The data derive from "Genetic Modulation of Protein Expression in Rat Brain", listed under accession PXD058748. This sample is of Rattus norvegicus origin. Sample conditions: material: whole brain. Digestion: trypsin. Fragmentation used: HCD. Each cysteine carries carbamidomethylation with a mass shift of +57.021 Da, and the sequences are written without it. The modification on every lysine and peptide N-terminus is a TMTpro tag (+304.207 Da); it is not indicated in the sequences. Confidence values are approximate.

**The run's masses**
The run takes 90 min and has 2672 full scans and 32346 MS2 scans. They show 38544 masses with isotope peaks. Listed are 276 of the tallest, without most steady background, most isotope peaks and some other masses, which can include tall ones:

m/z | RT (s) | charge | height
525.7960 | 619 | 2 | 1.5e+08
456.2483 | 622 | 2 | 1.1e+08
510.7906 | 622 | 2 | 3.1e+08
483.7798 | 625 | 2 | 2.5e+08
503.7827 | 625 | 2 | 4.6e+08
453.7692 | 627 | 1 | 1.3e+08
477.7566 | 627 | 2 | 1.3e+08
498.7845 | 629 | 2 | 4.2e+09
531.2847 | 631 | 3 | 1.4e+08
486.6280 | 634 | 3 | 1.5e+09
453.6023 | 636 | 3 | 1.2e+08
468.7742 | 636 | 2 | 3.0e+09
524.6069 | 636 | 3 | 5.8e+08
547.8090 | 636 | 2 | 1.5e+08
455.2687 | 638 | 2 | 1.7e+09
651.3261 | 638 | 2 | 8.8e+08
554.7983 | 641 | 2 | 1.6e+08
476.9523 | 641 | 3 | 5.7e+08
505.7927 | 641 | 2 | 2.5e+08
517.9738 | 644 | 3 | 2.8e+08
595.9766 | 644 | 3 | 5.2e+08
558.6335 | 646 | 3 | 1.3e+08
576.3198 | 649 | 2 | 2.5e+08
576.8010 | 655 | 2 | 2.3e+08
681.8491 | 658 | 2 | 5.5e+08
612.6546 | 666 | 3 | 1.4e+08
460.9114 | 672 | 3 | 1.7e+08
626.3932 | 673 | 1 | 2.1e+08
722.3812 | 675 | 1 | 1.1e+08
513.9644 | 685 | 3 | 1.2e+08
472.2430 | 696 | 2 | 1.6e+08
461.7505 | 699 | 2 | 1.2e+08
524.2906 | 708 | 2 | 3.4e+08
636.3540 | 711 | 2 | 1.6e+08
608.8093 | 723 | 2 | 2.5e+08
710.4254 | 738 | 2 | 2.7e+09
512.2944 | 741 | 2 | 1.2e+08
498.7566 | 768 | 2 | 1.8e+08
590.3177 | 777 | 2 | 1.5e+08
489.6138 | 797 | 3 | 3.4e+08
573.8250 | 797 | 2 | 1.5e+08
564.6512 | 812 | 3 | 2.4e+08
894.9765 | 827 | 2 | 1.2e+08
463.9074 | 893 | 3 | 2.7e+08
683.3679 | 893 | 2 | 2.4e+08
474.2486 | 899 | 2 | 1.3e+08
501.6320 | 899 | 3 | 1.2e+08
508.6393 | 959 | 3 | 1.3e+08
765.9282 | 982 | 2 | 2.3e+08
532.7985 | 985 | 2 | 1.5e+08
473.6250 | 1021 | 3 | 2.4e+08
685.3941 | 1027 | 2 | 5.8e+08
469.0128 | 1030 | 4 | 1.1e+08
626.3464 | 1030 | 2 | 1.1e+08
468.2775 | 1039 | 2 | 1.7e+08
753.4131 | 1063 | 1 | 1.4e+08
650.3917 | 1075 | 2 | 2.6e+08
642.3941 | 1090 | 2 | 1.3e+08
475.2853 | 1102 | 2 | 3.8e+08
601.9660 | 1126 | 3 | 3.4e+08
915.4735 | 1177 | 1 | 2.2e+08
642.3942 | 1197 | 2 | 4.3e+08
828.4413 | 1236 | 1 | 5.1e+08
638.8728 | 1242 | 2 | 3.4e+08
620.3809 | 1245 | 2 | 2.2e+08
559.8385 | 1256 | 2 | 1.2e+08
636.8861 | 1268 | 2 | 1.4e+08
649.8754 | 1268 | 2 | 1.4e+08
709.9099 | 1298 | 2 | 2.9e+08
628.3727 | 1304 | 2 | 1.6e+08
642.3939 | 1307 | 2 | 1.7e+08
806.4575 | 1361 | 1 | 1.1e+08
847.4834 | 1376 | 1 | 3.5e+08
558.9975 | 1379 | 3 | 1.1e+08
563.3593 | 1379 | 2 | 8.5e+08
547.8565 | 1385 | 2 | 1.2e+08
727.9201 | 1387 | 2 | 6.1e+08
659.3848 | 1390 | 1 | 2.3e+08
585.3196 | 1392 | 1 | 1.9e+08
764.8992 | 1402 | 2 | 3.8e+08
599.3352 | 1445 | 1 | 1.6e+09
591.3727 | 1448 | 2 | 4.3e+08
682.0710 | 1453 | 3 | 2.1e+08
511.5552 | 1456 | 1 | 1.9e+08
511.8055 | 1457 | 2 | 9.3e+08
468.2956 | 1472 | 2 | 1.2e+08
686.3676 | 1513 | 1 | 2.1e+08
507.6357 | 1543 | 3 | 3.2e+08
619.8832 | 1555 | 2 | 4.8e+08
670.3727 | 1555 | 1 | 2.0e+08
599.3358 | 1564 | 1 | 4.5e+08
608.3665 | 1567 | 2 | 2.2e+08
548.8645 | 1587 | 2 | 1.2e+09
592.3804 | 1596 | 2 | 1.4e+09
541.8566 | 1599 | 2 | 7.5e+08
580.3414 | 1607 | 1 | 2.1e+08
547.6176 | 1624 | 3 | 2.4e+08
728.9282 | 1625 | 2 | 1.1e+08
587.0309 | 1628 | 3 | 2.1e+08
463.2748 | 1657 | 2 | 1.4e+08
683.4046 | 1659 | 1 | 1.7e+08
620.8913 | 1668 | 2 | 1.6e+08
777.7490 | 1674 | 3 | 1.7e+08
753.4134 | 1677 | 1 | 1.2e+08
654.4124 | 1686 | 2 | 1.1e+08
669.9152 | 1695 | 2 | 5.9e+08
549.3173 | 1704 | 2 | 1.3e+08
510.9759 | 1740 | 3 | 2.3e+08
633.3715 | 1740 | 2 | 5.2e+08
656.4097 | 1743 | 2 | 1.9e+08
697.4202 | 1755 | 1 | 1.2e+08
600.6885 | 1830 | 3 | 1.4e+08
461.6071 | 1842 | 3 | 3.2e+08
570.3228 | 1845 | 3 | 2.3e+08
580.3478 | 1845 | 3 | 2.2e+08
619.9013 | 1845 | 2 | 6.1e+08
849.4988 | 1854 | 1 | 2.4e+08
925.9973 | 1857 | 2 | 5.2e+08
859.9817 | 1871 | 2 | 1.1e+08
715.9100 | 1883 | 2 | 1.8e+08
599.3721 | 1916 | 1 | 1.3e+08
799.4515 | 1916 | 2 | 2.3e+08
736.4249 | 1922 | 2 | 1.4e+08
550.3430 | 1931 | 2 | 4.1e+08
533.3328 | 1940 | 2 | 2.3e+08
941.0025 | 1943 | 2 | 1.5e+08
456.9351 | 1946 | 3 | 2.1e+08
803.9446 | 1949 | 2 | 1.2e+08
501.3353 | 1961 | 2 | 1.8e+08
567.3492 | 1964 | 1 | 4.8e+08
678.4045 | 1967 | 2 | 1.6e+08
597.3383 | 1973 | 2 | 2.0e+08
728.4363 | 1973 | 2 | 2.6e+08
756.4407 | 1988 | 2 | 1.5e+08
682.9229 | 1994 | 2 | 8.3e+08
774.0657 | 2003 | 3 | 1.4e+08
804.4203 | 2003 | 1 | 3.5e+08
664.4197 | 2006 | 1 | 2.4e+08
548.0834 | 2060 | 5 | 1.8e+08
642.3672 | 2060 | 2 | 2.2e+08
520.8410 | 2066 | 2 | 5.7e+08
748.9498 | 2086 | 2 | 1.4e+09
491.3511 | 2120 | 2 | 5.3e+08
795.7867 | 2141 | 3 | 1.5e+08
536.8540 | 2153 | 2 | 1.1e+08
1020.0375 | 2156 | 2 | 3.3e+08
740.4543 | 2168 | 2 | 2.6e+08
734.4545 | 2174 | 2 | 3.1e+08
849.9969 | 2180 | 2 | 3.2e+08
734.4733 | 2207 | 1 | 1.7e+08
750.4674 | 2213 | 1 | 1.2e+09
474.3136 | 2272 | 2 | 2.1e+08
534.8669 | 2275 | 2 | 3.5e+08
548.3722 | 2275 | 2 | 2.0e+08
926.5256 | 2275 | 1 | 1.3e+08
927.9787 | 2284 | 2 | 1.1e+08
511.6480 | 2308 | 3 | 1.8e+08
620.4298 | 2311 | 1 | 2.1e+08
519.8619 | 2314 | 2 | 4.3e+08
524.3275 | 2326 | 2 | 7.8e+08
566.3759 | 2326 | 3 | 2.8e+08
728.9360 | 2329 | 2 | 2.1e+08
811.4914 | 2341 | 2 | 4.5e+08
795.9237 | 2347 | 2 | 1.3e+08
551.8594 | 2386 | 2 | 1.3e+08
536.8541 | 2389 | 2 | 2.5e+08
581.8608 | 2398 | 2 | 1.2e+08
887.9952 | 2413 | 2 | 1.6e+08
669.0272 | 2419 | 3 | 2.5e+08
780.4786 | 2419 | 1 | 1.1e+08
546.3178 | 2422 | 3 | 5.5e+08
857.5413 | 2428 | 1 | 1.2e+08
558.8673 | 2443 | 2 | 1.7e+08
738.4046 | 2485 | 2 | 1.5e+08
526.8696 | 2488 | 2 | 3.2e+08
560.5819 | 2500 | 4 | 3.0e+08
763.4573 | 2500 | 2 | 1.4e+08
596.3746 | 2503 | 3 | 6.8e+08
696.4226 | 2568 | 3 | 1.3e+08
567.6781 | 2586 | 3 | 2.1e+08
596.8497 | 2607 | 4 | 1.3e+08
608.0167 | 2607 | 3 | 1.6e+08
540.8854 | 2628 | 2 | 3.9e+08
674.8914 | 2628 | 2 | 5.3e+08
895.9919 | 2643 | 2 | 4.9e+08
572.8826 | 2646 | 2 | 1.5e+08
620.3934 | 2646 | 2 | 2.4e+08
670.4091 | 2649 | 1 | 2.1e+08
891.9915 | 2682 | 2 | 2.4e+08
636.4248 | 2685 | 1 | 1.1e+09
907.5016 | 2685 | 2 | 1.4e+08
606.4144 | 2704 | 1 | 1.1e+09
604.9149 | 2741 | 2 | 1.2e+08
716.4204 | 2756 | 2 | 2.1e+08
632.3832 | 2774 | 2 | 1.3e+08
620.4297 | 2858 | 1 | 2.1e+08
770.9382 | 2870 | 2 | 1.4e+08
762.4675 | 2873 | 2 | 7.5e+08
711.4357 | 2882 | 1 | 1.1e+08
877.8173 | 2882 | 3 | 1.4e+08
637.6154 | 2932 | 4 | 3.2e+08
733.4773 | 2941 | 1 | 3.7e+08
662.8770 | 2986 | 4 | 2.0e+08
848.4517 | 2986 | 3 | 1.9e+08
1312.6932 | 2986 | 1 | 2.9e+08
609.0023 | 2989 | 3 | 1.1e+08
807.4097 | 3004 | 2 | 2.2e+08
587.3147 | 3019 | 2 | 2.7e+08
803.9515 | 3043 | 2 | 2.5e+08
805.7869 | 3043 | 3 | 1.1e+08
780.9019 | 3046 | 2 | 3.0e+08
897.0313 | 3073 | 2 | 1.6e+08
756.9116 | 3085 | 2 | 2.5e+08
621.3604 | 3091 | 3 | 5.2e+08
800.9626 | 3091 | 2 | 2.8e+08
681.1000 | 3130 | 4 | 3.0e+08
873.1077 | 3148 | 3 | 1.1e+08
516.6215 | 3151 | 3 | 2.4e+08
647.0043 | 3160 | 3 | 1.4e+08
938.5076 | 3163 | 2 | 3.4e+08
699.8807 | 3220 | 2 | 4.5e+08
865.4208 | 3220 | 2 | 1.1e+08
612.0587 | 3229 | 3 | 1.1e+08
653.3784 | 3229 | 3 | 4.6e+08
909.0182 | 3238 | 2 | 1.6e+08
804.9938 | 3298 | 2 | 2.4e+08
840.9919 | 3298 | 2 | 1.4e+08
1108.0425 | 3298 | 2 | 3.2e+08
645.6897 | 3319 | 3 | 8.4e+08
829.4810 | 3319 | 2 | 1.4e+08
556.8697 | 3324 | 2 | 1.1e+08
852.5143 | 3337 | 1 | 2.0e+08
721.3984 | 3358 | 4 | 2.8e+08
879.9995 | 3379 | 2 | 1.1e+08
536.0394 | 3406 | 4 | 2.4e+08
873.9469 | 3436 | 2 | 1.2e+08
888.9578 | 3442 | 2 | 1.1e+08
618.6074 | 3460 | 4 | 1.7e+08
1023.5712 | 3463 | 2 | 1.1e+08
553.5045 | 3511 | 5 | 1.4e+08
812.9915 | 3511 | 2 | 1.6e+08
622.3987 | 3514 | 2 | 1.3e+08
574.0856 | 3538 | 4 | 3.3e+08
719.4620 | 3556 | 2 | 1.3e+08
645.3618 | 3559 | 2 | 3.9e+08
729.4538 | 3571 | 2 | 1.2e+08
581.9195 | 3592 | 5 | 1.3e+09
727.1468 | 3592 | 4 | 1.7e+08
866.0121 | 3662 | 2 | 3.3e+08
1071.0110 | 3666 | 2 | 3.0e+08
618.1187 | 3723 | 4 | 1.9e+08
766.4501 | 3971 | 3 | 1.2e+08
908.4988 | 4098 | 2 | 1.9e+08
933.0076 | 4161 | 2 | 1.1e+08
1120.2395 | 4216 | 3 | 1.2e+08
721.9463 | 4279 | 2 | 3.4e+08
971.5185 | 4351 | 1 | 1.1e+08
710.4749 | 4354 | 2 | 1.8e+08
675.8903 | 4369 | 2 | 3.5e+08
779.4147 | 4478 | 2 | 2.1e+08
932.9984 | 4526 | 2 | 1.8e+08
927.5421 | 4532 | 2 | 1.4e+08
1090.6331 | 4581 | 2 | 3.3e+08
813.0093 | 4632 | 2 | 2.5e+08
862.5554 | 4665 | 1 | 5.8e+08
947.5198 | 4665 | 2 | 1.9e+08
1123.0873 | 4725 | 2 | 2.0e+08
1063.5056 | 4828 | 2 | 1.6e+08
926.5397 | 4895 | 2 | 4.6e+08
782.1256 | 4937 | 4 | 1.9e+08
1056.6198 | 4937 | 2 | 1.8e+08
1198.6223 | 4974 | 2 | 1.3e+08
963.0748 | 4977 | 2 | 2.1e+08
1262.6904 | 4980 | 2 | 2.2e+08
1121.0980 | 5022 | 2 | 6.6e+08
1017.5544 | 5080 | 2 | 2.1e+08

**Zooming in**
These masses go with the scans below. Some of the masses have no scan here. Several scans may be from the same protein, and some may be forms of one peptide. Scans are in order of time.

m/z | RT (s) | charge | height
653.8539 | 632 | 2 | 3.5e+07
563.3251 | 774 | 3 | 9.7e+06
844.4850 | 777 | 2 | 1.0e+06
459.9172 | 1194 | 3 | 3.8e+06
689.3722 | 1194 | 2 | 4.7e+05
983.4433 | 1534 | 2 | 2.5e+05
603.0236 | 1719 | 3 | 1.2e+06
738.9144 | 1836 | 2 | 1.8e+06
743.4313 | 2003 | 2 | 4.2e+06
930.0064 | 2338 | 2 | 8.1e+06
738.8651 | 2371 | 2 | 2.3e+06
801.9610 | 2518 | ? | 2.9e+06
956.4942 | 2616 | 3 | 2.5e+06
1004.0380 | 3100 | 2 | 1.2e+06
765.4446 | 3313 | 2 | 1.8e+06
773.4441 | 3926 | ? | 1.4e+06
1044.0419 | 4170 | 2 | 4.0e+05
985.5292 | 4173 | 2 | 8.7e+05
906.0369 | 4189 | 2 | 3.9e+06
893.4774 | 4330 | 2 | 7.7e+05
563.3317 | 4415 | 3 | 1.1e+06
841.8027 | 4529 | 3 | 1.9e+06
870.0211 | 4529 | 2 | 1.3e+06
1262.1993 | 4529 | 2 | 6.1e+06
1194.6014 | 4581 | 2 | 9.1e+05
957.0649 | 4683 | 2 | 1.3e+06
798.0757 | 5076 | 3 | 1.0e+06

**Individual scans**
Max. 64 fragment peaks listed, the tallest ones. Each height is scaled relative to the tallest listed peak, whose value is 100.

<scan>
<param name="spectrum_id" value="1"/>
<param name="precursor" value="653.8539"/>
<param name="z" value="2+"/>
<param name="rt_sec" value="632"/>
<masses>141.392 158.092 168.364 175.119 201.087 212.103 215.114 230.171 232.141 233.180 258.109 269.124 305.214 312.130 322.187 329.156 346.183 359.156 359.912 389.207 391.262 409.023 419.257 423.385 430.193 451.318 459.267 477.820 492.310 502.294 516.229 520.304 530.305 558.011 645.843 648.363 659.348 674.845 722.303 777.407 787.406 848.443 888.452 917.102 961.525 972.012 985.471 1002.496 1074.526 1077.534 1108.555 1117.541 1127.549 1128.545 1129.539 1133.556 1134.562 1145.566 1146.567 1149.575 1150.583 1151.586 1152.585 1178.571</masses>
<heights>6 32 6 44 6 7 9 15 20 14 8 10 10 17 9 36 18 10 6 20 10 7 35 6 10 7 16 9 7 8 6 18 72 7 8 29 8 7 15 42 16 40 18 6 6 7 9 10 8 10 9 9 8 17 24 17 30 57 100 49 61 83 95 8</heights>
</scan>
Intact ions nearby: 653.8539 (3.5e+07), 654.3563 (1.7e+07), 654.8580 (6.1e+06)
Fragment ions: y1-NH3 158.092, y1 175.119, y2-NH3 215.114, y2 232.141, whole tag 305.214, y3-NH3 329.156, y3 346.183, internal-TQE 359.156, a1 391.262, b1 419.257, internal-TQEA 430.193, y4 459.267, a2 492.310, b2-H2O 502.294, b2 520.304, y5 530.305, b3 648.363, y6 659.348, b4 777.407, y7 787.406, b5 848.443, y8 888.452, b6 961.525
Likeliest peptide: NTQEAINGR
ID confidence: 0.99
From: Inter alpha-trypsin inhibitor, heavy chain 4 (Itih4, F7EYF5)

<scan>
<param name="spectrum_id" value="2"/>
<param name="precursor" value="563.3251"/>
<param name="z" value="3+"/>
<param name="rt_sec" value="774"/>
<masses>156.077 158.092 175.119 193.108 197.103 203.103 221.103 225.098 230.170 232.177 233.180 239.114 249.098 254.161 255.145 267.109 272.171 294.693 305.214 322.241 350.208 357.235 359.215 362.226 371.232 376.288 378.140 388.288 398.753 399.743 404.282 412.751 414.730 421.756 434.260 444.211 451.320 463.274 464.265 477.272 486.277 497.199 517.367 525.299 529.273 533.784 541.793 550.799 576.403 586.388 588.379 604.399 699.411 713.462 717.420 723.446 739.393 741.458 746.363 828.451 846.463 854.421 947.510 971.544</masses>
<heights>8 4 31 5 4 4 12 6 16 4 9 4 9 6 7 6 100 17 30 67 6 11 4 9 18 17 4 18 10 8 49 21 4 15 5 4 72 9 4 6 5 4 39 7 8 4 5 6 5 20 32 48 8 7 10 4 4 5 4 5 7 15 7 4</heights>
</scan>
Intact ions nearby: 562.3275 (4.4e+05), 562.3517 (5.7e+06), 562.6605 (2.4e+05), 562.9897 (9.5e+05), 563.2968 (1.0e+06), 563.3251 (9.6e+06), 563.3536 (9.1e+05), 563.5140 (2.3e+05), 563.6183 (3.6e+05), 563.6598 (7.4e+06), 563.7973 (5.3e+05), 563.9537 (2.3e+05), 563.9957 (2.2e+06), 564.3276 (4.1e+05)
Fragment ions: internal-SH-CO 197.103, internal-HT-H2O 221.103, internal-SH 225.098, internal-HT 239.114, internal-EH-H2O 249.098, internal-EH 267.109, y2^2 294.693, whole tag 305.214, y3-H2O^2 350.208, y3^2 359.215, b4-H2O^2 362.226, b4^2 371.232, a1 376.288, b1 404.282, b5-H2O^2 412.751, y4-H2O^2 414.730, b5^2 421.756, y1 451.320, b6-H2O^2 477.272, b6^2 486.277, internal-HTEE 497.199, b2 517.367, y6-H2O^2 533.784, b7-H2O^2 541.793, b7^2 550.799, a3 576.403, b3-H2O 586.388, y2 588.379, b3 604.399, y3-H2O 699.411, a4 713.462, y3 717.420, b4-H2O 723.446, b4 741.458, y4-H2O 828.451, y4 846.463, y5 947.510, b6 971.544
Likeliest peptide: VLSHTEEHK
ID confidence: 0.99
From: Very-long-chain (3R)-3-hydroxyacyl-CoA dehydratase (rCG_52580, A6IRH5)

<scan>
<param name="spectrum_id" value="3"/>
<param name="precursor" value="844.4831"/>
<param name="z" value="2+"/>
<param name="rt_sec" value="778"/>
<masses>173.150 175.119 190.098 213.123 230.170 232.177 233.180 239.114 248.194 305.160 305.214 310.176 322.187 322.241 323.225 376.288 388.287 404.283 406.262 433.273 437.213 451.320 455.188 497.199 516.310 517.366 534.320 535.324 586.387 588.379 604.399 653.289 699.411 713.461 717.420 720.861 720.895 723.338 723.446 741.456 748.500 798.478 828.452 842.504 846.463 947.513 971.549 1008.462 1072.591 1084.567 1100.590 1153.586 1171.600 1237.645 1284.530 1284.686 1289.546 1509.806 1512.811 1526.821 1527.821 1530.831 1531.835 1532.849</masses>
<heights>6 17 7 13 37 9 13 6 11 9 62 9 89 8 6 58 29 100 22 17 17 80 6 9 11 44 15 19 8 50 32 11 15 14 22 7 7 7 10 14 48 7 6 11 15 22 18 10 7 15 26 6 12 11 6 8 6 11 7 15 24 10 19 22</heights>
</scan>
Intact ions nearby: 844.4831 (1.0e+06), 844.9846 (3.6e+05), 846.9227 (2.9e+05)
The same neutral mass as scan 2, at another charge and at about the same time. Shared peaks include that scan's b3, b4, b6, y1, y2, y3, y4 and y5.
Fragment ions: internal-HT 239.114, whole tag 305.214, a1 376.288, b1 404.283, y1 451.320, internal-SHTE 455.188, internal-HTEE 497.199, b2 517.366, b3-H2O 586.387, y2 588.379, b3 604.399, y3-H2O 699.411, a4 713.461, y3 717.420, b4-H2O 723.446, b4 741.456, y4-H2O 828.452, b5 842.504, y4 846.463, y5 947.513, b6 971.549, a7 1072.591, y6 1084.567, b7 1100.590, y7-H2O 1153.586, y7 1171.600, b8 1237.645, y8 1284.686
Likeliest peptide: VLSHTEEHK
ID confidence: 0.99
From: Very-long-chain (3R)-3-hydroxyacyl-CoA dehydratase (rCG_52580, A6IRH5)

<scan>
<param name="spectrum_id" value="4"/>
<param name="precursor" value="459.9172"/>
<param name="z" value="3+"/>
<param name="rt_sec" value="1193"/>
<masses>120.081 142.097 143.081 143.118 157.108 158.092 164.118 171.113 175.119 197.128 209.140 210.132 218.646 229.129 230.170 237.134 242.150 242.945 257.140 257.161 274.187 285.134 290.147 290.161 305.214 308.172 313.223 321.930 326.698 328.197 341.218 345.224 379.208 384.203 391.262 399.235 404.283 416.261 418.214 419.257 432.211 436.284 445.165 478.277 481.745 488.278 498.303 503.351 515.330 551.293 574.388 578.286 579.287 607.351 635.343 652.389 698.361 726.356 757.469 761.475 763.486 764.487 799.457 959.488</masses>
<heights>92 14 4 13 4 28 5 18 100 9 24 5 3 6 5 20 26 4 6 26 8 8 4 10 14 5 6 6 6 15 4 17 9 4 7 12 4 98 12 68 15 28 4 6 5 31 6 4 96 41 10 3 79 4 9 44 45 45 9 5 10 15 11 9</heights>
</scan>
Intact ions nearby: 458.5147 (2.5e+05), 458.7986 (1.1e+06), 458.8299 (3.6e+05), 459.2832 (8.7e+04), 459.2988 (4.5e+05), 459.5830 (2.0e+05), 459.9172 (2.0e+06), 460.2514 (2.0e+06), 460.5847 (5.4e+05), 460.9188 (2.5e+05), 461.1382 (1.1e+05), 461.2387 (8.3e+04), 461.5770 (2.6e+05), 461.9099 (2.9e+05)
Fragment ions: immonium F 120.081, internal-AA 143.081, internal-VA-CO 143.118, y1-H2O 157.108, y1-NH3 158.092, internal-VA 171.113, y1 175.119, internal-HV-CO 209.140, internal-HV 237.134, internal-VAA 242.150, internal-FH-CO 257.140, y2-NH3 257.161, y2 274.187, internal-FH 285.134, whole tag 305.214, internal-HVA 308.172, y6^2 326.698, y3-NH3 328.197, internal-VAAV 341.218, y3 345.224, internal-HVAA 379.208, internal-FHV 384.203, a1 391.262, y4-NH3 399.235, y4 416.261, b1 419.257, b4^2 432.211, internal-CFH 445.165, b5^2 481.745, y5-NH3 498.303, y5 515.330, a2 551.293, b2 579.287, y6 652.389, a3 698.361, b3 726.356, y7 799.457, y8 959.488
Likeliest peptide: NCFHVAAVR
ID confidence: 0.99
From: N-terminal EF-hand calcium-binding protein 2 (Necab2, F1LQY6)

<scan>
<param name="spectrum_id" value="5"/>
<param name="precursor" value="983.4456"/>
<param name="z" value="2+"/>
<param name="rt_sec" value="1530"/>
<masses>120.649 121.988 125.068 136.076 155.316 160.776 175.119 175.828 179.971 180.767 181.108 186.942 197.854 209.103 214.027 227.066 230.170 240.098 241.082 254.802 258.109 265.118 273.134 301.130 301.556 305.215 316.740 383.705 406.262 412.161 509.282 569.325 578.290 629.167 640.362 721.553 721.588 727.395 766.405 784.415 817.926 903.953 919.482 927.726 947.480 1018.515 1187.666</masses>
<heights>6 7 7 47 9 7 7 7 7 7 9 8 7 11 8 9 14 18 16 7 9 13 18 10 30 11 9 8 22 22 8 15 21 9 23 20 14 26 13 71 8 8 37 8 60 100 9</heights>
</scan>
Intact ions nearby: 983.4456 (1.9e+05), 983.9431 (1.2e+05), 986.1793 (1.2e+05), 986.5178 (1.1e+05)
Fragment ions: immonium Y 136.076, internal-AH-CO 181.108, internal-AH 209.103, internal-EQ-H2O 240.098, internal-EQ 258.109, internal-HY-CO 273.134, internal-HY 301.130, whole tag 305.215, b1 406.262, b2 569.325, b8^2 578.290, b3 640.362, b4 727.395, b5-H2O 766.405, b5 784.415, a6 919.482, b6 947.480, b7 1018.515
Likeliest peptide: TYASGYAHYEEQEN
ID confidence: 0.99
From: Zinc finger protein 330 (Zfp330, D3ZSN4)

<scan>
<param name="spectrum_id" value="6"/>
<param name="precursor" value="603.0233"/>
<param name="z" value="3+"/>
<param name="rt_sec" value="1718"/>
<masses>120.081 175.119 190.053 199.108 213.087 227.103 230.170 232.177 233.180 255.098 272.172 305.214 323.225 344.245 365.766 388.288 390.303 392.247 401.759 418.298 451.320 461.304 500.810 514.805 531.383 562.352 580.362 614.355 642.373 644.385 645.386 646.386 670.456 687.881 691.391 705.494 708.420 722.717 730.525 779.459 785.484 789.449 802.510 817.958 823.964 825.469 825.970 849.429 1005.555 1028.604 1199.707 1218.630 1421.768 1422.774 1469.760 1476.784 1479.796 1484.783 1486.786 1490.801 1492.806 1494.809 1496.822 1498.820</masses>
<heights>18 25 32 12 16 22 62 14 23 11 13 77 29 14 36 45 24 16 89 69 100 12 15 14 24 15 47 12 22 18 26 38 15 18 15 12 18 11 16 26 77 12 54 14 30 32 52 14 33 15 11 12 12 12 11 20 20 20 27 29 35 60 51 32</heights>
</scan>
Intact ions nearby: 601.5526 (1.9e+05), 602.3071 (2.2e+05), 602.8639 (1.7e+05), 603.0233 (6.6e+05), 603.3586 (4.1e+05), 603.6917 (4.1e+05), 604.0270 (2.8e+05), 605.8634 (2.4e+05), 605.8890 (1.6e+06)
Fragment ions: whole tag 305.214, b3^2 344.245, a1 390.303, b4^2 401.759, b1 418.298, y1 451.320, b6^2 514.805, b2 531.383, y2-H2O 562.352, y2 580.362, b8^2 614.355, b3-NH3 670.456, y3-NH3 691.391, y3 708.420, y4 779.459, b4-NH3 785.484, b4 802.510, y6 1005.555, b6 1028.604
Likeliest peptide: IIRDPEAQEK
ID confidence: 0.99
From: NACHT and WD repeat domain containing 2 (Nwd2, A0A0G2JZT1)

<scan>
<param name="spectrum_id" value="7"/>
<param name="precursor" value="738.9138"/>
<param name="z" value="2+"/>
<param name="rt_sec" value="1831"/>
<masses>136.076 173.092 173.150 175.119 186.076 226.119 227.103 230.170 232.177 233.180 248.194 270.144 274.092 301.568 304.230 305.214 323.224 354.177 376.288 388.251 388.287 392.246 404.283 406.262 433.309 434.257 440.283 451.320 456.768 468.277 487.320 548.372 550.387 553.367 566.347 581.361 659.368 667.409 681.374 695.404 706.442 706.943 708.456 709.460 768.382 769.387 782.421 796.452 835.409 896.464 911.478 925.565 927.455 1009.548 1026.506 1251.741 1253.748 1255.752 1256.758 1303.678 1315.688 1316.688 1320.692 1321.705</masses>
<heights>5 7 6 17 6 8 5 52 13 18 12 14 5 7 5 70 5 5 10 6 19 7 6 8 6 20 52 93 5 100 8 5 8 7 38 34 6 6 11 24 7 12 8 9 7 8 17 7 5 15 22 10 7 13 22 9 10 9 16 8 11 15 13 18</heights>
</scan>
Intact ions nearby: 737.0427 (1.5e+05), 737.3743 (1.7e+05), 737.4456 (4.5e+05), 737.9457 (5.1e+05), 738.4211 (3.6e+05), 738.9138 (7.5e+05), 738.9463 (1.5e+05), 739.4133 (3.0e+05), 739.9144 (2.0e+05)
Fragment ions: immonium Y 136.076, whole tag 305.214, y1-H2O 433.309, a1 440.283, y1 451.320, b1 468.277, a2 553.367, y2 566.347, b2 581.361, a3 667.409, y3 681.374, b3 695.404, y4 782.421, b4 796.452, y5 896.464, b5 911.478, y6 1009.548, b6 1026.506
Likeliest peptide: YLNTDDK
ID confidence: 0.99
From: N-acyl-phosphatidylethanolamine-hydrolyzing phospholipase D (Napepld, Q769K2)

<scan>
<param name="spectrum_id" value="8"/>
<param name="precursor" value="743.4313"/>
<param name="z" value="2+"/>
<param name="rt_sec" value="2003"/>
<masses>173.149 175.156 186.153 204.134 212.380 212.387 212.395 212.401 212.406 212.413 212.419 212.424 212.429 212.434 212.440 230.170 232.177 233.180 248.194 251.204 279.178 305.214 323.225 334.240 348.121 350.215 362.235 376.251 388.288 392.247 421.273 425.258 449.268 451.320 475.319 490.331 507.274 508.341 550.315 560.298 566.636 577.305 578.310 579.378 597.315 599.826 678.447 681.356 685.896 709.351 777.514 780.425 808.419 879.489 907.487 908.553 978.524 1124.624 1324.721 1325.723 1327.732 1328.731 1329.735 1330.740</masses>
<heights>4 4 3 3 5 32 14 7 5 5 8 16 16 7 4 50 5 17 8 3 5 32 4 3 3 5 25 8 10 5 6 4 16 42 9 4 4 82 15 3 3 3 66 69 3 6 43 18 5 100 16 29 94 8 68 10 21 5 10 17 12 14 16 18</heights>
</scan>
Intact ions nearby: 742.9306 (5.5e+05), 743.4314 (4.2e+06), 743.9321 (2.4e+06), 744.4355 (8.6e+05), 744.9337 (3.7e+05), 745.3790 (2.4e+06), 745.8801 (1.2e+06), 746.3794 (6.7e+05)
Fragment ions: whole tag 305.214, a1 334.240, internal-SEM 348.121, b1 362.235, a2 421.273, b2 449.268, y1 451.320, y2-H2O 490.331, y2 508.341, a3 550.315, b3-H2O 560.298, b3 578.310, y3 579.378, y4 678.447, a4 681.356, b4 709.351, y5 777.514, a5 780.425, b5 808.419, a6 879.489, b6 907.487, y6 908.553, b7 978.524, y8 1124.624
Likeliest peptide: GSEMVVAGK
ID confidence: 0.99
From: Inter alpha-trypsin inhibitor, heavy chain 4 (Itih4, F7EYF5)

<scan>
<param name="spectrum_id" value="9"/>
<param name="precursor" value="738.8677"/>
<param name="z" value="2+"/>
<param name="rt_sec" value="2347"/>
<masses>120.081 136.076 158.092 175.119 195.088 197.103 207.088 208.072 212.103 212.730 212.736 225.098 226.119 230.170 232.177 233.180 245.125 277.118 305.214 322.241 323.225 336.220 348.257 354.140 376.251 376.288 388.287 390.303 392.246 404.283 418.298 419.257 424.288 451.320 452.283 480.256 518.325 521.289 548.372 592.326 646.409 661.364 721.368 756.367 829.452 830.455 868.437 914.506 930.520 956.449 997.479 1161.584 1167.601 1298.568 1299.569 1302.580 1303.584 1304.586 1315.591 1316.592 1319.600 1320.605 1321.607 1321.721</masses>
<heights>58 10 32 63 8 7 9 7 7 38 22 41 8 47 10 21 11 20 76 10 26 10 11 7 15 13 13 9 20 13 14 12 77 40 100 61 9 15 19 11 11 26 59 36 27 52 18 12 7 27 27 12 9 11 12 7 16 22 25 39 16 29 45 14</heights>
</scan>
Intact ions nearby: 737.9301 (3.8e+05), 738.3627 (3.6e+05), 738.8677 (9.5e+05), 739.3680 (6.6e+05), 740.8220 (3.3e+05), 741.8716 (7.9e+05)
Fragment ions: immonium F 120.081, y1-NH3 158.092, y1 175.119, y2-NH3 245.125, whole tag 305.214, b1 392.246, y4 480.256, b2 521.289, b3 592.326, b4 721.368, y6 756.367, b5 868.437, y8 956.449, b6 997.479
Likeliest peptide: SEAEFEFASR
ID confidence: 0.99
From: Dystrophin (Dmd, P11530)

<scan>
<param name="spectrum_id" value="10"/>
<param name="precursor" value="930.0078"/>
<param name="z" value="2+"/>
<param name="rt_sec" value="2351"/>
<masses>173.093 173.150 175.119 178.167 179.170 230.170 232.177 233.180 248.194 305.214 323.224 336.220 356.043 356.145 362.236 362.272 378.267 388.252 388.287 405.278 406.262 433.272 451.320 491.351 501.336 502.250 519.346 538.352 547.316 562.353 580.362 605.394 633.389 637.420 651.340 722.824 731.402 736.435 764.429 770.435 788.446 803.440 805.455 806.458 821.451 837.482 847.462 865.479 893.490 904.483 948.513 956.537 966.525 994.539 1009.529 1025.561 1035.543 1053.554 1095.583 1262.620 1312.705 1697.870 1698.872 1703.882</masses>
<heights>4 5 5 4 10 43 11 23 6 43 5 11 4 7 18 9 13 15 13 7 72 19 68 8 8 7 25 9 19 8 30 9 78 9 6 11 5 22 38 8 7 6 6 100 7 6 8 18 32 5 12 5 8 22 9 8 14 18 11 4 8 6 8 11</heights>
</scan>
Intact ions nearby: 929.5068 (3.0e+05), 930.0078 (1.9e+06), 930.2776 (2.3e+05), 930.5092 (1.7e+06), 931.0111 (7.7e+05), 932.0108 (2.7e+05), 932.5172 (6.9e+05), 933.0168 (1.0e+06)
Fragment ions: whole tag 305.214, internal-PEE 356.145, a1 378.267, b1 406.262, y1 451.320, a2 491.351, b2-H2O 501.336, b2 519.346, y2-H2O 562.353, y2 580.362, a3 605.394, b3 633.389, a4 736.435, b4 764.429, y4-H2O 788.446, y4 806.458, a5 837.482, b5-H2O 847.462, b5 865.479, y5 893.490, b6-H2O 948.513, b6 966.525, y6 994.539, a7 1025.561, b7-H2O 1035.543, b7 1053.554, y7 1095.583, b9-NH3 1262.620
Likeliest peptide: TLNMTTSPEEK
ID confidence: 0.99
From: GMP synthase [glutamine-hydrolyzing] (Gmps, Q4V7C6)

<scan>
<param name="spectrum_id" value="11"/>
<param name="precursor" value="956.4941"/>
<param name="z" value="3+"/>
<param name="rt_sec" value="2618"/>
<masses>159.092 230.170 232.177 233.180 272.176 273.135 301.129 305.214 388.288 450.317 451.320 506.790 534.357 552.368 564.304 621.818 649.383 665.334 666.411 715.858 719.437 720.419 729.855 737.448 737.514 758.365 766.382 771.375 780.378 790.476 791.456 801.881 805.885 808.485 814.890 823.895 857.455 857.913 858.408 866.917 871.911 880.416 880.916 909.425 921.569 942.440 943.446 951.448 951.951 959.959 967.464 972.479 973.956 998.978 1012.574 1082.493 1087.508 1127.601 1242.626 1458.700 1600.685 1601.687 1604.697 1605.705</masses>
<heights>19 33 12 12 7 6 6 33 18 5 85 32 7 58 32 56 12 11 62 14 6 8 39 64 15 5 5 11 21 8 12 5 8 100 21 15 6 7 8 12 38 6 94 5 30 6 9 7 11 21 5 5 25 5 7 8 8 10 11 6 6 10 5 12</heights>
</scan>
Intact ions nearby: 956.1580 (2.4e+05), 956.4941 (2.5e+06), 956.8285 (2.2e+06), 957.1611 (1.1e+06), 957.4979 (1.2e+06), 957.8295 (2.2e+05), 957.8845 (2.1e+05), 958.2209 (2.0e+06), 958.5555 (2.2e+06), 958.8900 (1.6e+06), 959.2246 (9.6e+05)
Fragment ions: immonium W 159.092, internal-NW-CO 273.135, internal-NW 301.129, whole tag 305.214, y1 451.320, b3^2 506.790, y2-H2O 534.357, y2 552.368, b4^2 564.304, b5^2 621.818, y3-NH3 649.383, b6^2 665.334, y3 666.411, y4-H2O 719.437, y4-NH3 720.419, b7^2 729.855, y4 737.448, b1 737.514, b8-H2O^2 771.375, b8^2 780.378, y5-H2O 790.476, y5-NH3 791.456, y5 808.485, b9-H2O^2 814.890, b9^2 823.895, b10-H2O^2 871.911, b10^2 880.916, y6 921.569, b11^2 973.956, b3 1012.574, b4 1127.601, b5 1242.626, b7 1458.700
Likeliest peptide: KCDDDSETSNWIAANTK
ID confidence: 0.99
From: RBR-type E3 ubiquitin transferase (Arih1, A0A8I5ZSJ6)

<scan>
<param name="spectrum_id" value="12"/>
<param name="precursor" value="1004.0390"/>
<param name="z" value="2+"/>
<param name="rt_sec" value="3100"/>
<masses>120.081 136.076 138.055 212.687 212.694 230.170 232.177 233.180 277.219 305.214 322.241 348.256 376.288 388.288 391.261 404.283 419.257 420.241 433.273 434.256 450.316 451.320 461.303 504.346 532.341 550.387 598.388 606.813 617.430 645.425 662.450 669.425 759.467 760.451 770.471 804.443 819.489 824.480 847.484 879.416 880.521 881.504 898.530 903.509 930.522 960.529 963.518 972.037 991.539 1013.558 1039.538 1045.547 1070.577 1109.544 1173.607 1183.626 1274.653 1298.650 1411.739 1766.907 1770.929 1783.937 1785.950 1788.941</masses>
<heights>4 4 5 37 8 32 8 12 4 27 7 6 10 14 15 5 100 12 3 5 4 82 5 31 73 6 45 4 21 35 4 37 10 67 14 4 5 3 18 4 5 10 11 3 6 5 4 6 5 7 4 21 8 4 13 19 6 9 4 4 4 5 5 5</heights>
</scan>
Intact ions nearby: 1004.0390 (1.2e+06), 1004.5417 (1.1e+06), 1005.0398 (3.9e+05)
Fragment ions: immonium F 120.081, whole tag 305.214, a1 391.261, b1 419.257, y1 451.320, a2 504.346, b2 532.341, y2 598.388, a3 617.430, b3 645.425, y3 669.425, b4 760.451, y4 770.471, a5 819.489, b5 847.484, y5-H2O 880.521, y5-NH3 881.504, y5 898.530, b6-CH4SO 930.522, precursor-CH4SO^2 972.037, y6 1013.558, b7-CH4SO 1045.547, b7 1109.544, b8-CH4SO 1173.607, y8-CH4SO 1183.626, b9-CH4SO 1274.653, y9-CH4SO 1298.650, y10-CH4SO 1411.739
Likeliest peptide: NLIDSM[Oxidation]DQTAFK
ID confidence: 0.99
From: Protein kinase C delta type (Prkcd, P09215)

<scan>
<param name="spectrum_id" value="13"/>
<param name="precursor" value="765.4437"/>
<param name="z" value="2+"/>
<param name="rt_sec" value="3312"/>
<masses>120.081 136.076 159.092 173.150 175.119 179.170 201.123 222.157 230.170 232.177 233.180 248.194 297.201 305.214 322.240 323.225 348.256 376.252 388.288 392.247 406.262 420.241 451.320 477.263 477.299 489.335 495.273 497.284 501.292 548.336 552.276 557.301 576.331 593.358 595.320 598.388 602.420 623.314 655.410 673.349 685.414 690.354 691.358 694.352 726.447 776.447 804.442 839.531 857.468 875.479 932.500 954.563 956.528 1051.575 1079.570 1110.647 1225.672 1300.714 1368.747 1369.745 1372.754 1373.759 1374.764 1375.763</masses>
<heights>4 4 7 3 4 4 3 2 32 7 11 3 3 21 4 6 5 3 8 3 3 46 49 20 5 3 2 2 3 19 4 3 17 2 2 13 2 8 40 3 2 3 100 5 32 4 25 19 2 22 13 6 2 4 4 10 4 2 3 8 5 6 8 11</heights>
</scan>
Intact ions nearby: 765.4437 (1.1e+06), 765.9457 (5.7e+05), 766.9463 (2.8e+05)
Fragment ions: immonium F 120.081, whole tag 305.214, a1 392.247, b1 420.241, y1 451.320, b2 477.263, a3 548.336, b3 576.331, y2 598.388, y3 655.410, b4-H2O 673.349, b4 691.358, y4 726.447, a5 776.447, b5 804.442, y5 839.531, b6-H2O 857.468, b6 875.479, b7 932.500, y6 954.563, a8 1051.575, b8 1079.570, y8 1110.647
Likeliest peptide: DGVDIAGFK
ID confidence: 0.99
From: Collagen alpha-1(XIV) chain (Col14a1, A6HRH1)

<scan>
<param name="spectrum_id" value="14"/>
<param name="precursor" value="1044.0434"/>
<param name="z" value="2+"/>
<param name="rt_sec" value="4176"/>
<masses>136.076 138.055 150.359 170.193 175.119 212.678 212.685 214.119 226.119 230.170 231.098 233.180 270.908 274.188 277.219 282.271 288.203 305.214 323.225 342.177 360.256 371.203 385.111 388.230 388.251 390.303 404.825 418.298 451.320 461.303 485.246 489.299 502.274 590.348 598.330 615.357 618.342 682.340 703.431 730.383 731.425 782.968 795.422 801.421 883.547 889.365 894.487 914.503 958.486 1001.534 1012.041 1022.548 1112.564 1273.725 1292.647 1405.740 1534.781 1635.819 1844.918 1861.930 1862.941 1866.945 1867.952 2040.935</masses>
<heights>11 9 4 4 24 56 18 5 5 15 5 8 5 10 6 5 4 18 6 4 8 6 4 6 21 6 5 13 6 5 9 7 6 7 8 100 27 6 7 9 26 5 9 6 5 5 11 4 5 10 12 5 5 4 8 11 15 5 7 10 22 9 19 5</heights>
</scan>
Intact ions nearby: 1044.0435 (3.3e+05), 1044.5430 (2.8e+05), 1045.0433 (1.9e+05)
Fragment ions: immonium Y 136.076, y1 175.119, y2 274.188, whole tag 305.214, internal-LNN 342.177, y3-NH3 371.203, y3 388.230, y4-NH3 485.246, b2-CH4SO 489.299, y4 502.274, y5-NH3 598.330, y5 615.357, b3-CH4SO 618.342, b3 682.340, y6 730.383, b4-CH4SO 731.425, b4 795.422, y7 801.421, b5-CH4SO 894.487, y8 914.503, b5 958.486, y9 1001.534, precursor-CH4SO^2 1012.041, b6-CH4SO 1022.548, y10-NH3 1112.564, y11 1292.647, y12 1405.740, y13 1534.781, y14 1635.819
Likeliest peptide: M[Oxidation]TELYQSLADLNNVR
ID confidence: 0.99
From: Dystrophin (Dmd, P11530)

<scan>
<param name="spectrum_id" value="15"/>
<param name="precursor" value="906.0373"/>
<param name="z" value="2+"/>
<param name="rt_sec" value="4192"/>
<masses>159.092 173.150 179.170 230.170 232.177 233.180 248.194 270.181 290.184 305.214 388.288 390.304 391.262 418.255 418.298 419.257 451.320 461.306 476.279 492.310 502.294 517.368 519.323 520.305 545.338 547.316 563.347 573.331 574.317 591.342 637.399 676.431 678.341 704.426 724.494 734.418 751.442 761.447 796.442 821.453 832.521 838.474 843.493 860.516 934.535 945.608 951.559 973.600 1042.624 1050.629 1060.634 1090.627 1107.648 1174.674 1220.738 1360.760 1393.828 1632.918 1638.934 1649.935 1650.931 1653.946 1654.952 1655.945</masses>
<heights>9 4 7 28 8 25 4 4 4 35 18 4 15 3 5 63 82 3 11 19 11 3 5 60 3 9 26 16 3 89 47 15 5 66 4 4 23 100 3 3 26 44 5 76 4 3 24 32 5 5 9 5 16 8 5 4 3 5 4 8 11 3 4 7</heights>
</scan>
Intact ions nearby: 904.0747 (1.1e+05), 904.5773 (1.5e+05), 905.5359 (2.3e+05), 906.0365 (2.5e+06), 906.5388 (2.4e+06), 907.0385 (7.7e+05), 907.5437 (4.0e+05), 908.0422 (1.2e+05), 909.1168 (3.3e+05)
Fragment ions: immonium W 159.092, internal-LGV 270.181, whole tag 305.214, a1 391.262, b1 419.257, y1 451.320, y5^2 476.279, a2 492.310, b2-H2O 502.294, b2 520.305, a3 563.347, b3-H2O 573.331, b3-NH3 574.317, b3 591.342, y2 637.399, a4 676.431, b4 704.426, y3-NH3 734.418, y3 751.442, b5 761.447, y4-NH3 821.453, a6 832.521, y4 838.474, b6-NH3 843.493, b6 860.516, y5-NH3 934.535, a7 945.608, y5 951.559, b7 973.600, b8-H2O 1042.624, y6 1050.629, b8 1060.634, y7-NH3 1090.627, y7 1107.648, b9 1174.674, y8 1220.738, b10 1360.760
Likeliest peptide: NTALGVISNWK
ID confidence: 0.99
From: Nitric oxide synthase 1 (Nos1, P29476)

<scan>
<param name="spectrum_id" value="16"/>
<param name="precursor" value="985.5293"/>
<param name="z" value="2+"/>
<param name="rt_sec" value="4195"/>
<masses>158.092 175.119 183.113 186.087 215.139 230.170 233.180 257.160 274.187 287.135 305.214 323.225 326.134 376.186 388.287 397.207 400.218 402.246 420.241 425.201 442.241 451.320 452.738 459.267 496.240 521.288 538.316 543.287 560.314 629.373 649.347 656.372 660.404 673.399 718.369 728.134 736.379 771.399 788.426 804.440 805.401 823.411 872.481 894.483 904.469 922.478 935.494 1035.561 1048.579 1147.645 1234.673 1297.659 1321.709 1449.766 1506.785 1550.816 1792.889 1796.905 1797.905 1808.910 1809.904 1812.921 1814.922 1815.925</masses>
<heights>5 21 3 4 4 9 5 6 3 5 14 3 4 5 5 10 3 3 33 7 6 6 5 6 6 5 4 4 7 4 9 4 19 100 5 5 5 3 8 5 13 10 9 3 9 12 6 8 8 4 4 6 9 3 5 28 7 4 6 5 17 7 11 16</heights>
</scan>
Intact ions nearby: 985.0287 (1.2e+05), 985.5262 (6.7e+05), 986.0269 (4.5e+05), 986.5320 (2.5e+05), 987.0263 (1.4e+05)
Fragment ions: y1-NH3 158.092, y1 175.119, internal-GQ 186.087, internal-IT 215.139, y2-NH3 257.160, y2 274.187, internal-TGQ 287.135, whole tag 305.214, internal-LFD 376.186, internal-ITGQ 400.218, y3 402.246, b1 420.241, y4-NH3 442.241, y4 459.267, b2 521.288, y5-NH3 543.287, y5 560.314, b3 649.347, y6-NH3 656.372, y6 673.399, b4-H2O 718.369, b4 736.379, y7-NH3 771.399, y7 788.426, b5-H2O 805.401, b5 823.411, a6 894.483, b6-H2O 904.469, b6 922.478, y8 935.494, b7 1035.561, y9 1048.579, y10 1147.645, y11 1234.673, b9 1297.659, y12 1321.709, y13 1449.766, y14 1550.816
Likeliest peptide: DTQSSVLFDITGQVR
ID confidence: 0.99
From: Major vault protein (Mvp, Q62667)

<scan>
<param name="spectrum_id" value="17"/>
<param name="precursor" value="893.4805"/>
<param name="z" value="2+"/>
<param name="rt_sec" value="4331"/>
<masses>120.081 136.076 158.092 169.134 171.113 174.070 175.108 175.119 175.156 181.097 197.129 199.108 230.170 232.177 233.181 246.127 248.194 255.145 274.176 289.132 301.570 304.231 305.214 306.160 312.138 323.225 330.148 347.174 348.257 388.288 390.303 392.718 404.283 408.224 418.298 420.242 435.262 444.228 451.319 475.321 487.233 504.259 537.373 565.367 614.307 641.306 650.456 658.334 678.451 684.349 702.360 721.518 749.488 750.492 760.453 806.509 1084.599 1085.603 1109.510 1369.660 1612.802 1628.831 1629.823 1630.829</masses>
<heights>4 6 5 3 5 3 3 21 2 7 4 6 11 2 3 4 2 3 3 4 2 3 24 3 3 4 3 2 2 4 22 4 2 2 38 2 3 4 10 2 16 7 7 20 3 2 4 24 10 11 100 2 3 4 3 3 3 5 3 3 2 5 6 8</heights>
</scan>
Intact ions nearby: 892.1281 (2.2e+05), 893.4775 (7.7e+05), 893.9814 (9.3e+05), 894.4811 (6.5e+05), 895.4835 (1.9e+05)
Fragment ions: immonium F 120.081, immonium Y 136.076, y1-NH3 158.092, internal-PT-CO 171.113, y1 175.119, internal-PT-H2O 181.097, internal-PT 199.108, y2-NH3 289.132, whole tag 305.214, y2 306.160, internal-PTM-H2O 312.138, internal-PTM 330.148, a1 390.303, b1 418.298, y4-NH3 487.233, y4 504.259, a2 537.373, b2 565.367, a3 650.456, b3 678.451, y6-H2O 684.349, y6 702.360, b4 749.488, b5 806.509, b7 1084.599
Likeliest peptide: LFLAGYDPTPTMR
ID confidence: 0.99
From: Vacuolar protein sorting-associated protein 26A (Vps26a, Q6AY86)

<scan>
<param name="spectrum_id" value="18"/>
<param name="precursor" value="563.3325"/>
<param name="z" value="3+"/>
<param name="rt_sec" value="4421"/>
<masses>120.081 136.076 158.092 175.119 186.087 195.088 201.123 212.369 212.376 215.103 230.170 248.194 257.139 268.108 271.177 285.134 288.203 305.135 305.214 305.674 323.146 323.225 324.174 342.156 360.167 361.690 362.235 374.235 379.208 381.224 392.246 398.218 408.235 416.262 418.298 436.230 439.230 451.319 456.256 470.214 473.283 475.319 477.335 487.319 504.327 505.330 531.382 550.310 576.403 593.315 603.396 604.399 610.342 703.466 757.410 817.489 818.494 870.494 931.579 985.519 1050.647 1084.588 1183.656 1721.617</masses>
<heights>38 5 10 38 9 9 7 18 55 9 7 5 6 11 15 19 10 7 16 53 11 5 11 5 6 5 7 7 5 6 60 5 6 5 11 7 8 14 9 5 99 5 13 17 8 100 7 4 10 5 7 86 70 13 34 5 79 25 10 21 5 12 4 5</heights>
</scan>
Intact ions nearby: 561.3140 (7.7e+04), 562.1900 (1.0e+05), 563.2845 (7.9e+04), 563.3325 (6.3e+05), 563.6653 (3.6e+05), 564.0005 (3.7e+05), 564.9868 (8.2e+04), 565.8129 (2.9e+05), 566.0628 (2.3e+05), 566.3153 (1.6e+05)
Fragment ions: immonium F 120.081, y1-NH3 158.092, y1 175.119, internal-GQ 186.087, internal-HG 195.088, internal-VD 215.103, internal-FH-CO 257.139, y2-NH3 271.177, internal-FH 285.134, y2 288.203, whole tag 305.214, y5^2 305.674, internal-HGQ 323.146, internal-FHG 342.156, y6^2 379.208, b1 392.246, internal-LFH 398.218, y3 416.262, internal-HGQL 436.230, y4-NH3 456.256, internal-FHGQ 470.214, y4 473.283, a2 477.335, b2-H2O 487.319, b2 505.330, a3 576.403, y5-NH3 593.315, b3 604.399, y5 610.342, b4 703.466, y6 757.410, b5 818.494, y7 870.494, b6 931.579, y8 985.519, y9 1084.588, y10 1183.656
Likeliest peptide: SIVVDLFHGQLR
ID confidence: 0.99
From: ubiquitinyl hydrolase 1 (Usp32, A0ABK0LXJ2)

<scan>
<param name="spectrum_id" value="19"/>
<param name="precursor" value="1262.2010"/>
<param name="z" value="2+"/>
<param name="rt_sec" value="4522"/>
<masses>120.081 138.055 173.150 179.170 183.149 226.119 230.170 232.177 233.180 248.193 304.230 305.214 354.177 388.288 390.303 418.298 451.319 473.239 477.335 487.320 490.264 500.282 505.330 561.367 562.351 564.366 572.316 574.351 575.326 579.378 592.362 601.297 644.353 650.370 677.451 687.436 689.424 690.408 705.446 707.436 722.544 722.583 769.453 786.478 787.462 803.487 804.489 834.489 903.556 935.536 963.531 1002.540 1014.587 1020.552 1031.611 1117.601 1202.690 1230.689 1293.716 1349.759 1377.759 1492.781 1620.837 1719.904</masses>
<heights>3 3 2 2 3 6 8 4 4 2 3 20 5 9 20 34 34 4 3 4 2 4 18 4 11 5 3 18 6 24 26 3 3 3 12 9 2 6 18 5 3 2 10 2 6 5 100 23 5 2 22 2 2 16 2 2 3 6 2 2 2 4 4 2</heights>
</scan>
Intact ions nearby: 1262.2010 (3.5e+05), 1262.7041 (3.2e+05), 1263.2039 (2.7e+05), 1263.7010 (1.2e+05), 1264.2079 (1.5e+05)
Fragment ions: immonium F 120.081, internal-PQ 226.119, whole tag 305.214, internal-PQQ 354.177, a1 390.303, b1 418.298, y1 451.319, internal-PLFD 473.239, a2 477.335, b2-H2O 487.320, b2 505.330, y2-H2O 561.367, y2-NH3 562.351, a3 564.366, b3-H2O 574.351, y2 579.378, b3 592.362, internal-PLFDQ 601.297, a4 677.451, b4-H2O 687.436, y3-H2O 689.424, y3-NH3 690.408, b4 705.446, y3 707.436, y4-H2O 786.478, y4-NH3 787.462, y4 804.489, b5 834.489, y5 903.556, a6 935.536, b6 963.531, b7-H2O 1002.540, y6-NH3 1014.587, b7 1020.552, y6 1031.611, b8 1117.601, a9 1202.690, b9 1230.689, y8 1293.716, a10 1349.759, b10 1377.759, b11 1492.781, b12 1620.837, b13 1719.904
Likeliest peptide: LSSIEEGPLFDQVPQQK
ID confidence: 0.99
From: Microtubule-associated protein (Map4, A0A8I5ZRQ1)

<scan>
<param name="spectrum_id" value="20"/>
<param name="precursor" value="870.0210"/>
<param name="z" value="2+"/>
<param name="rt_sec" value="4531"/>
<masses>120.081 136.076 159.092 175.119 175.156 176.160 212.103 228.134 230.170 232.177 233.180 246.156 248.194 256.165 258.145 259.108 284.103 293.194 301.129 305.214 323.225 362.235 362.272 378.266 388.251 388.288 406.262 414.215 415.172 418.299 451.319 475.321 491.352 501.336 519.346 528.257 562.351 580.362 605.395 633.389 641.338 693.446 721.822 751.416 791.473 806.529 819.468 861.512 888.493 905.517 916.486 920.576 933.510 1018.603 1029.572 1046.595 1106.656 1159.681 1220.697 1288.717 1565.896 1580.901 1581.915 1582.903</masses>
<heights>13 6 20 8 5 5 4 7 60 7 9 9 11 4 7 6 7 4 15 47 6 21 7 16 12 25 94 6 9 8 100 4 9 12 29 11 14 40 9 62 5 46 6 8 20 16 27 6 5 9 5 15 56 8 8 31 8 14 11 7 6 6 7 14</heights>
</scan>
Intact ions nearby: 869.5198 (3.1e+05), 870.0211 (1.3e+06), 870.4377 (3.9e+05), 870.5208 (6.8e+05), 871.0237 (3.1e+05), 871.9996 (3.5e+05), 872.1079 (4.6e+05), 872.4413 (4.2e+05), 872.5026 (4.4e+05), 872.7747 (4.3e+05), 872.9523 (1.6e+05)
Fragment ions: immonium W 159.092, internal-IN 228.134, internal-NW 301.129, whole tag 305.214, a1 378.266, b1 406.262, internal-INW 414.215, internal-NWN 415.172, y1 451.319, a2 491.352, b2-H2O 501.336, b2 519.346, internal-INWN 528.257, y2-H2O 562.351, y2 580.362, a3 605.395, b3 633.389, y3 693.446, a4 791.473, y4 806.529, b4 819.468, precursor-NH3^2 861.512, a5 905.517, b5-NH3 916.486, y5 920.576, b5 933.510, a6 1018.603, b6-NH3 1029.572, b6 1046.595, y6 1106.656, b7 1159.681, y7 1220.697, b8 1288.717
Likeliest peptide: TINWNLLEK
ID confidence: 0.99
From: Protein kinase C delta type (Prkcd, P09215)

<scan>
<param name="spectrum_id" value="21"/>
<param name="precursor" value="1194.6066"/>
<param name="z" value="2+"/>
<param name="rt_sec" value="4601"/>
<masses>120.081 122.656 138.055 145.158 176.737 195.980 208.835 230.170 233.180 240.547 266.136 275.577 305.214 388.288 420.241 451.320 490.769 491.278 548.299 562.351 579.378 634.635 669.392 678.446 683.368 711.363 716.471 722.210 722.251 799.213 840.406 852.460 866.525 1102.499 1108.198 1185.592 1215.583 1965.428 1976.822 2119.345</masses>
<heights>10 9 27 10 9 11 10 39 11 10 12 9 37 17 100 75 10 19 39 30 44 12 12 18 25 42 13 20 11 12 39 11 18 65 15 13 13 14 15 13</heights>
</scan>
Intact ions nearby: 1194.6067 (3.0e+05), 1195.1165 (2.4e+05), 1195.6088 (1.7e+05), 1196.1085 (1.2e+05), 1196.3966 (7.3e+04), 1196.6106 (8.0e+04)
Fragment ions: immonium F 120.081, whole tag 305.214, b1 420.241, y1 451.320, b2 491.278, b3 548.299, y2-NH3 562.351, y2 579.378, y3 678.446, a4 683.368, b4 711.363, b5 840.406, y5 866.525, b7 1102.499, precursor-H2O^2 1185.592, b8 1215.583
Likeliest peptide: DAGYEFDICFTSVQK
ID confidence: 0.99
From: Phosphoglycerate mutase 1 (Pgam1, P25113)

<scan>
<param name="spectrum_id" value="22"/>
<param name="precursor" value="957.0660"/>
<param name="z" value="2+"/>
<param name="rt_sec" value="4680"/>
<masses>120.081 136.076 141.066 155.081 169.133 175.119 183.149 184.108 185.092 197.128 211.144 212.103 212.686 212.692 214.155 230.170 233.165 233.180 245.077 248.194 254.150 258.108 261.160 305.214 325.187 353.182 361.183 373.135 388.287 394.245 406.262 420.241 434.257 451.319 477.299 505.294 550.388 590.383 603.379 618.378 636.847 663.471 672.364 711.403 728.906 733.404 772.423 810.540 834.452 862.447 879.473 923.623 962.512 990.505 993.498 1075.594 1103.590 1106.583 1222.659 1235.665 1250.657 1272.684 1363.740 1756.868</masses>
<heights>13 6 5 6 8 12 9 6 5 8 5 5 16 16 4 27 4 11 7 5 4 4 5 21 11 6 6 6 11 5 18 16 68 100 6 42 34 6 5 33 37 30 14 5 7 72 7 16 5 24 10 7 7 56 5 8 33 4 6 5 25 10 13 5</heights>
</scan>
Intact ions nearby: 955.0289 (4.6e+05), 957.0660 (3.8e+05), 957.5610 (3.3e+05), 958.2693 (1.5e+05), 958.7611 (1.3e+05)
Fragment ions: immonium F 120.081, internal-LF-CO 233.165, internal-DE 245.077, internal-EQ 258.108, internal-LF 261.160, whole tag 305.214, internal-DEQ 373.135, a1 406.262, b1 434.257, y1 451.319, a2 477.299, b2 505.294, y2 550.388, a3 590.383, b3 618.378, y3 663.471, b4 733.404, y4 810.540, a5 834.452, b5 862.447, y5 923.623, a6 962.512, b6 990.505, a7 1075.594, b7 1103.590, a8 1222.659, b8 1250.657, b9 1363.740
Likeliest peptide: EALDEQLFLVK
ID confidence: 0.99
From: Janus kinase and microtubule interacting protein 2 (Jakmip2, A0A0G2JT21)

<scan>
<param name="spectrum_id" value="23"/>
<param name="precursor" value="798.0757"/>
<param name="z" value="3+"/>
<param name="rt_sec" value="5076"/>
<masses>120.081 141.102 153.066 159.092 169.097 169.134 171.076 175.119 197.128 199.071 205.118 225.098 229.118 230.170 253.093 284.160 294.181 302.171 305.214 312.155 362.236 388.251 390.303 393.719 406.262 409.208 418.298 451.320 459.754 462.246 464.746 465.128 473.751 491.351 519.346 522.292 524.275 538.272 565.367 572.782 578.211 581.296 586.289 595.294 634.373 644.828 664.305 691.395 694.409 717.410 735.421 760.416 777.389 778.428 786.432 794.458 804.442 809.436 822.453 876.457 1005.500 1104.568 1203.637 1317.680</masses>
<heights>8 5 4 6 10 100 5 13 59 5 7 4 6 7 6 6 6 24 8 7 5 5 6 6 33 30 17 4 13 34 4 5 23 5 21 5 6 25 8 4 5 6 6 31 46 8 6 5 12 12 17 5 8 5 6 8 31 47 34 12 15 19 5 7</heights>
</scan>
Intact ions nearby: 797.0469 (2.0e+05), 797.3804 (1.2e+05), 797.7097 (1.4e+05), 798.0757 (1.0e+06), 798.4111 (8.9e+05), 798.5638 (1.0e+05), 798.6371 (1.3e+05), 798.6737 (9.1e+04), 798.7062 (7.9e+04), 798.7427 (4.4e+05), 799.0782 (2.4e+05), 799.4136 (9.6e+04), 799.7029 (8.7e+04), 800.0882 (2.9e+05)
Fragment ions: immonium F 120.081, immonium W 159.092, y1 175.119, whole tag 305.214, a1 390.303, b1 418.298, y3 462.246, b5-H2O^2 464.746, b5^2 473.751, b6^2 538.272, b2 565.367, b7-H2O^2 586.289, b7^2 595.294, b8^2 644.828, y5 664.305, b3 694.409, y6 777.389, b4 809.436, y7 876.457, y8 1005.500, y9 1104.568, y10 1203.637, y11 1317.680
Likeliest peptide: IFEDHENVVEVLSDWTR
ID confidence: 0.99
From: Amyloid beta A4 precursor protein-binding family B member 1-interacting protein (Apbb1ip, A0ABK0L790)

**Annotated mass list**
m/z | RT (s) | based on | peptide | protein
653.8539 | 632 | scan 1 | NTQEAINGR | Itih4
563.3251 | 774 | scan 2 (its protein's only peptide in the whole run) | VLSHTEEHK | Very-long-chain (3R)-3-hydroxyacyl-CoA dehydratase (A6IRH5) (rests on one peptide)
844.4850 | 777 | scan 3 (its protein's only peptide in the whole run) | VLSHTEEHK | Very-long-chain (3R)-3-hydroxyacyl-CoA dehydratase (A6IRH5) (rests on one peptide)
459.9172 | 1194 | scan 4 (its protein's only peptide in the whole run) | NCFHVAAVR | Necab2 (rests on one peptide)
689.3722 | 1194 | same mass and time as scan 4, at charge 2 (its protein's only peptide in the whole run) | NCFHVAAVR | Necab2 (rests on one peptide)
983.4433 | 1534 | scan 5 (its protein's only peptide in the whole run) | TYASGYAHYEEQEN | Zfp330 (rests on one peptide)
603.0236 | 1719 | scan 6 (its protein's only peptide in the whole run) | IIRDPEAQEK | Nwd2 (rests on one peptide)
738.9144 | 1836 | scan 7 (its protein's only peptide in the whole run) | YLNTDDK | Napepld (rests on one peptide)
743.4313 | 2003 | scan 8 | GSEMVVAGK | Itih4
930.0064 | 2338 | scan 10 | TLNMTTSPEEK | Gmps
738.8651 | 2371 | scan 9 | SEAEFEFASR | Dmd
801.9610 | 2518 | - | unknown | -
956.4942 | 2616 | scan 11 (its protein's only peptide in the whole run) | KCDDDSETSNWIAANTK | Arih1 (rests on one peptide)
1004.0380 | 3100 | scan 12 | NLIDSM[Oxidation]DQTAFK | Prkcd
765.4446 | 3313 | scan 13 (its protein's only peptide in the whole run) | DGVDIAGFK | Col14a1 (rests on one peptide)
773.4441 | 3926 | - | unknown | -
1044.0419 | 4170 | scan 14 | M[Oxidation]TELYQSLADLNNVR | Dmd
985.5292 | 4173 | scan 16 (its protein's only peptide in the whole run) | DTQSSVLFDITGQVR | Mvp (rests on one peptide)
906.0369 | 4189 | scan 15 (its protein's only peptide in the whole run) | NTALGVISNWK | Nos1 (rests on one peptide)
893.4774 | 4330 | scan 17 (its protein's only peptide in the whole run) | LFLAGYDPTPTMR | Vps26a (rests on one peptide)
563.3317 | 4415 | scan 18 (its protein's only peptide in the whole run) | SIVVDLFHGQLR | Usp32 (rests on one peptide)
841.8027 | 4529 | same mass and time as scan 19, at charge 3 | LSSIEEGPLFDQVPQQK | Map4
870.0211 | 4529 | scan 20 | TINWNLLEK | Prkcd
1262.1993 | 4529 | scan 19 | LSSIEEGPLFDQVPQQK | Map4
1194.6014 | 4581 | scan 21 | DAGYEFDICFTSVQK | Pgam1
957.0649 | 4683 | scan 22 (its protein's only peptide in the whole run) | EALDEQLFLVK | Jakmip2 (rests on one peptide)
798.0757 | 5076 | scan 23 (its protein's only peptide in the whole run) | IFEDHENVVEVLSDWTR | Apbb1ip (rests on one peptide)

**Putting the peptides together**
- Scans 1 and 8: 2 peptides of Inter alpha-trypsin inhibitor, heavy chain 4 (Itih4, F7EYF5). These scans cover residues 401-409 and 488-496 of its 933 residues.
- Scans 9 and 14: 2 peptides of Dystrophin (Dmd, P11530). These scans cover residues 1118-1127 and 3080-3094 of its 3677 residues.
- Scans 12 and 20: 2 peptides of Protein kinase C delta type (Prkcd, P09215). These scans cover residues 603-611 and 648-659 of its 673 residues.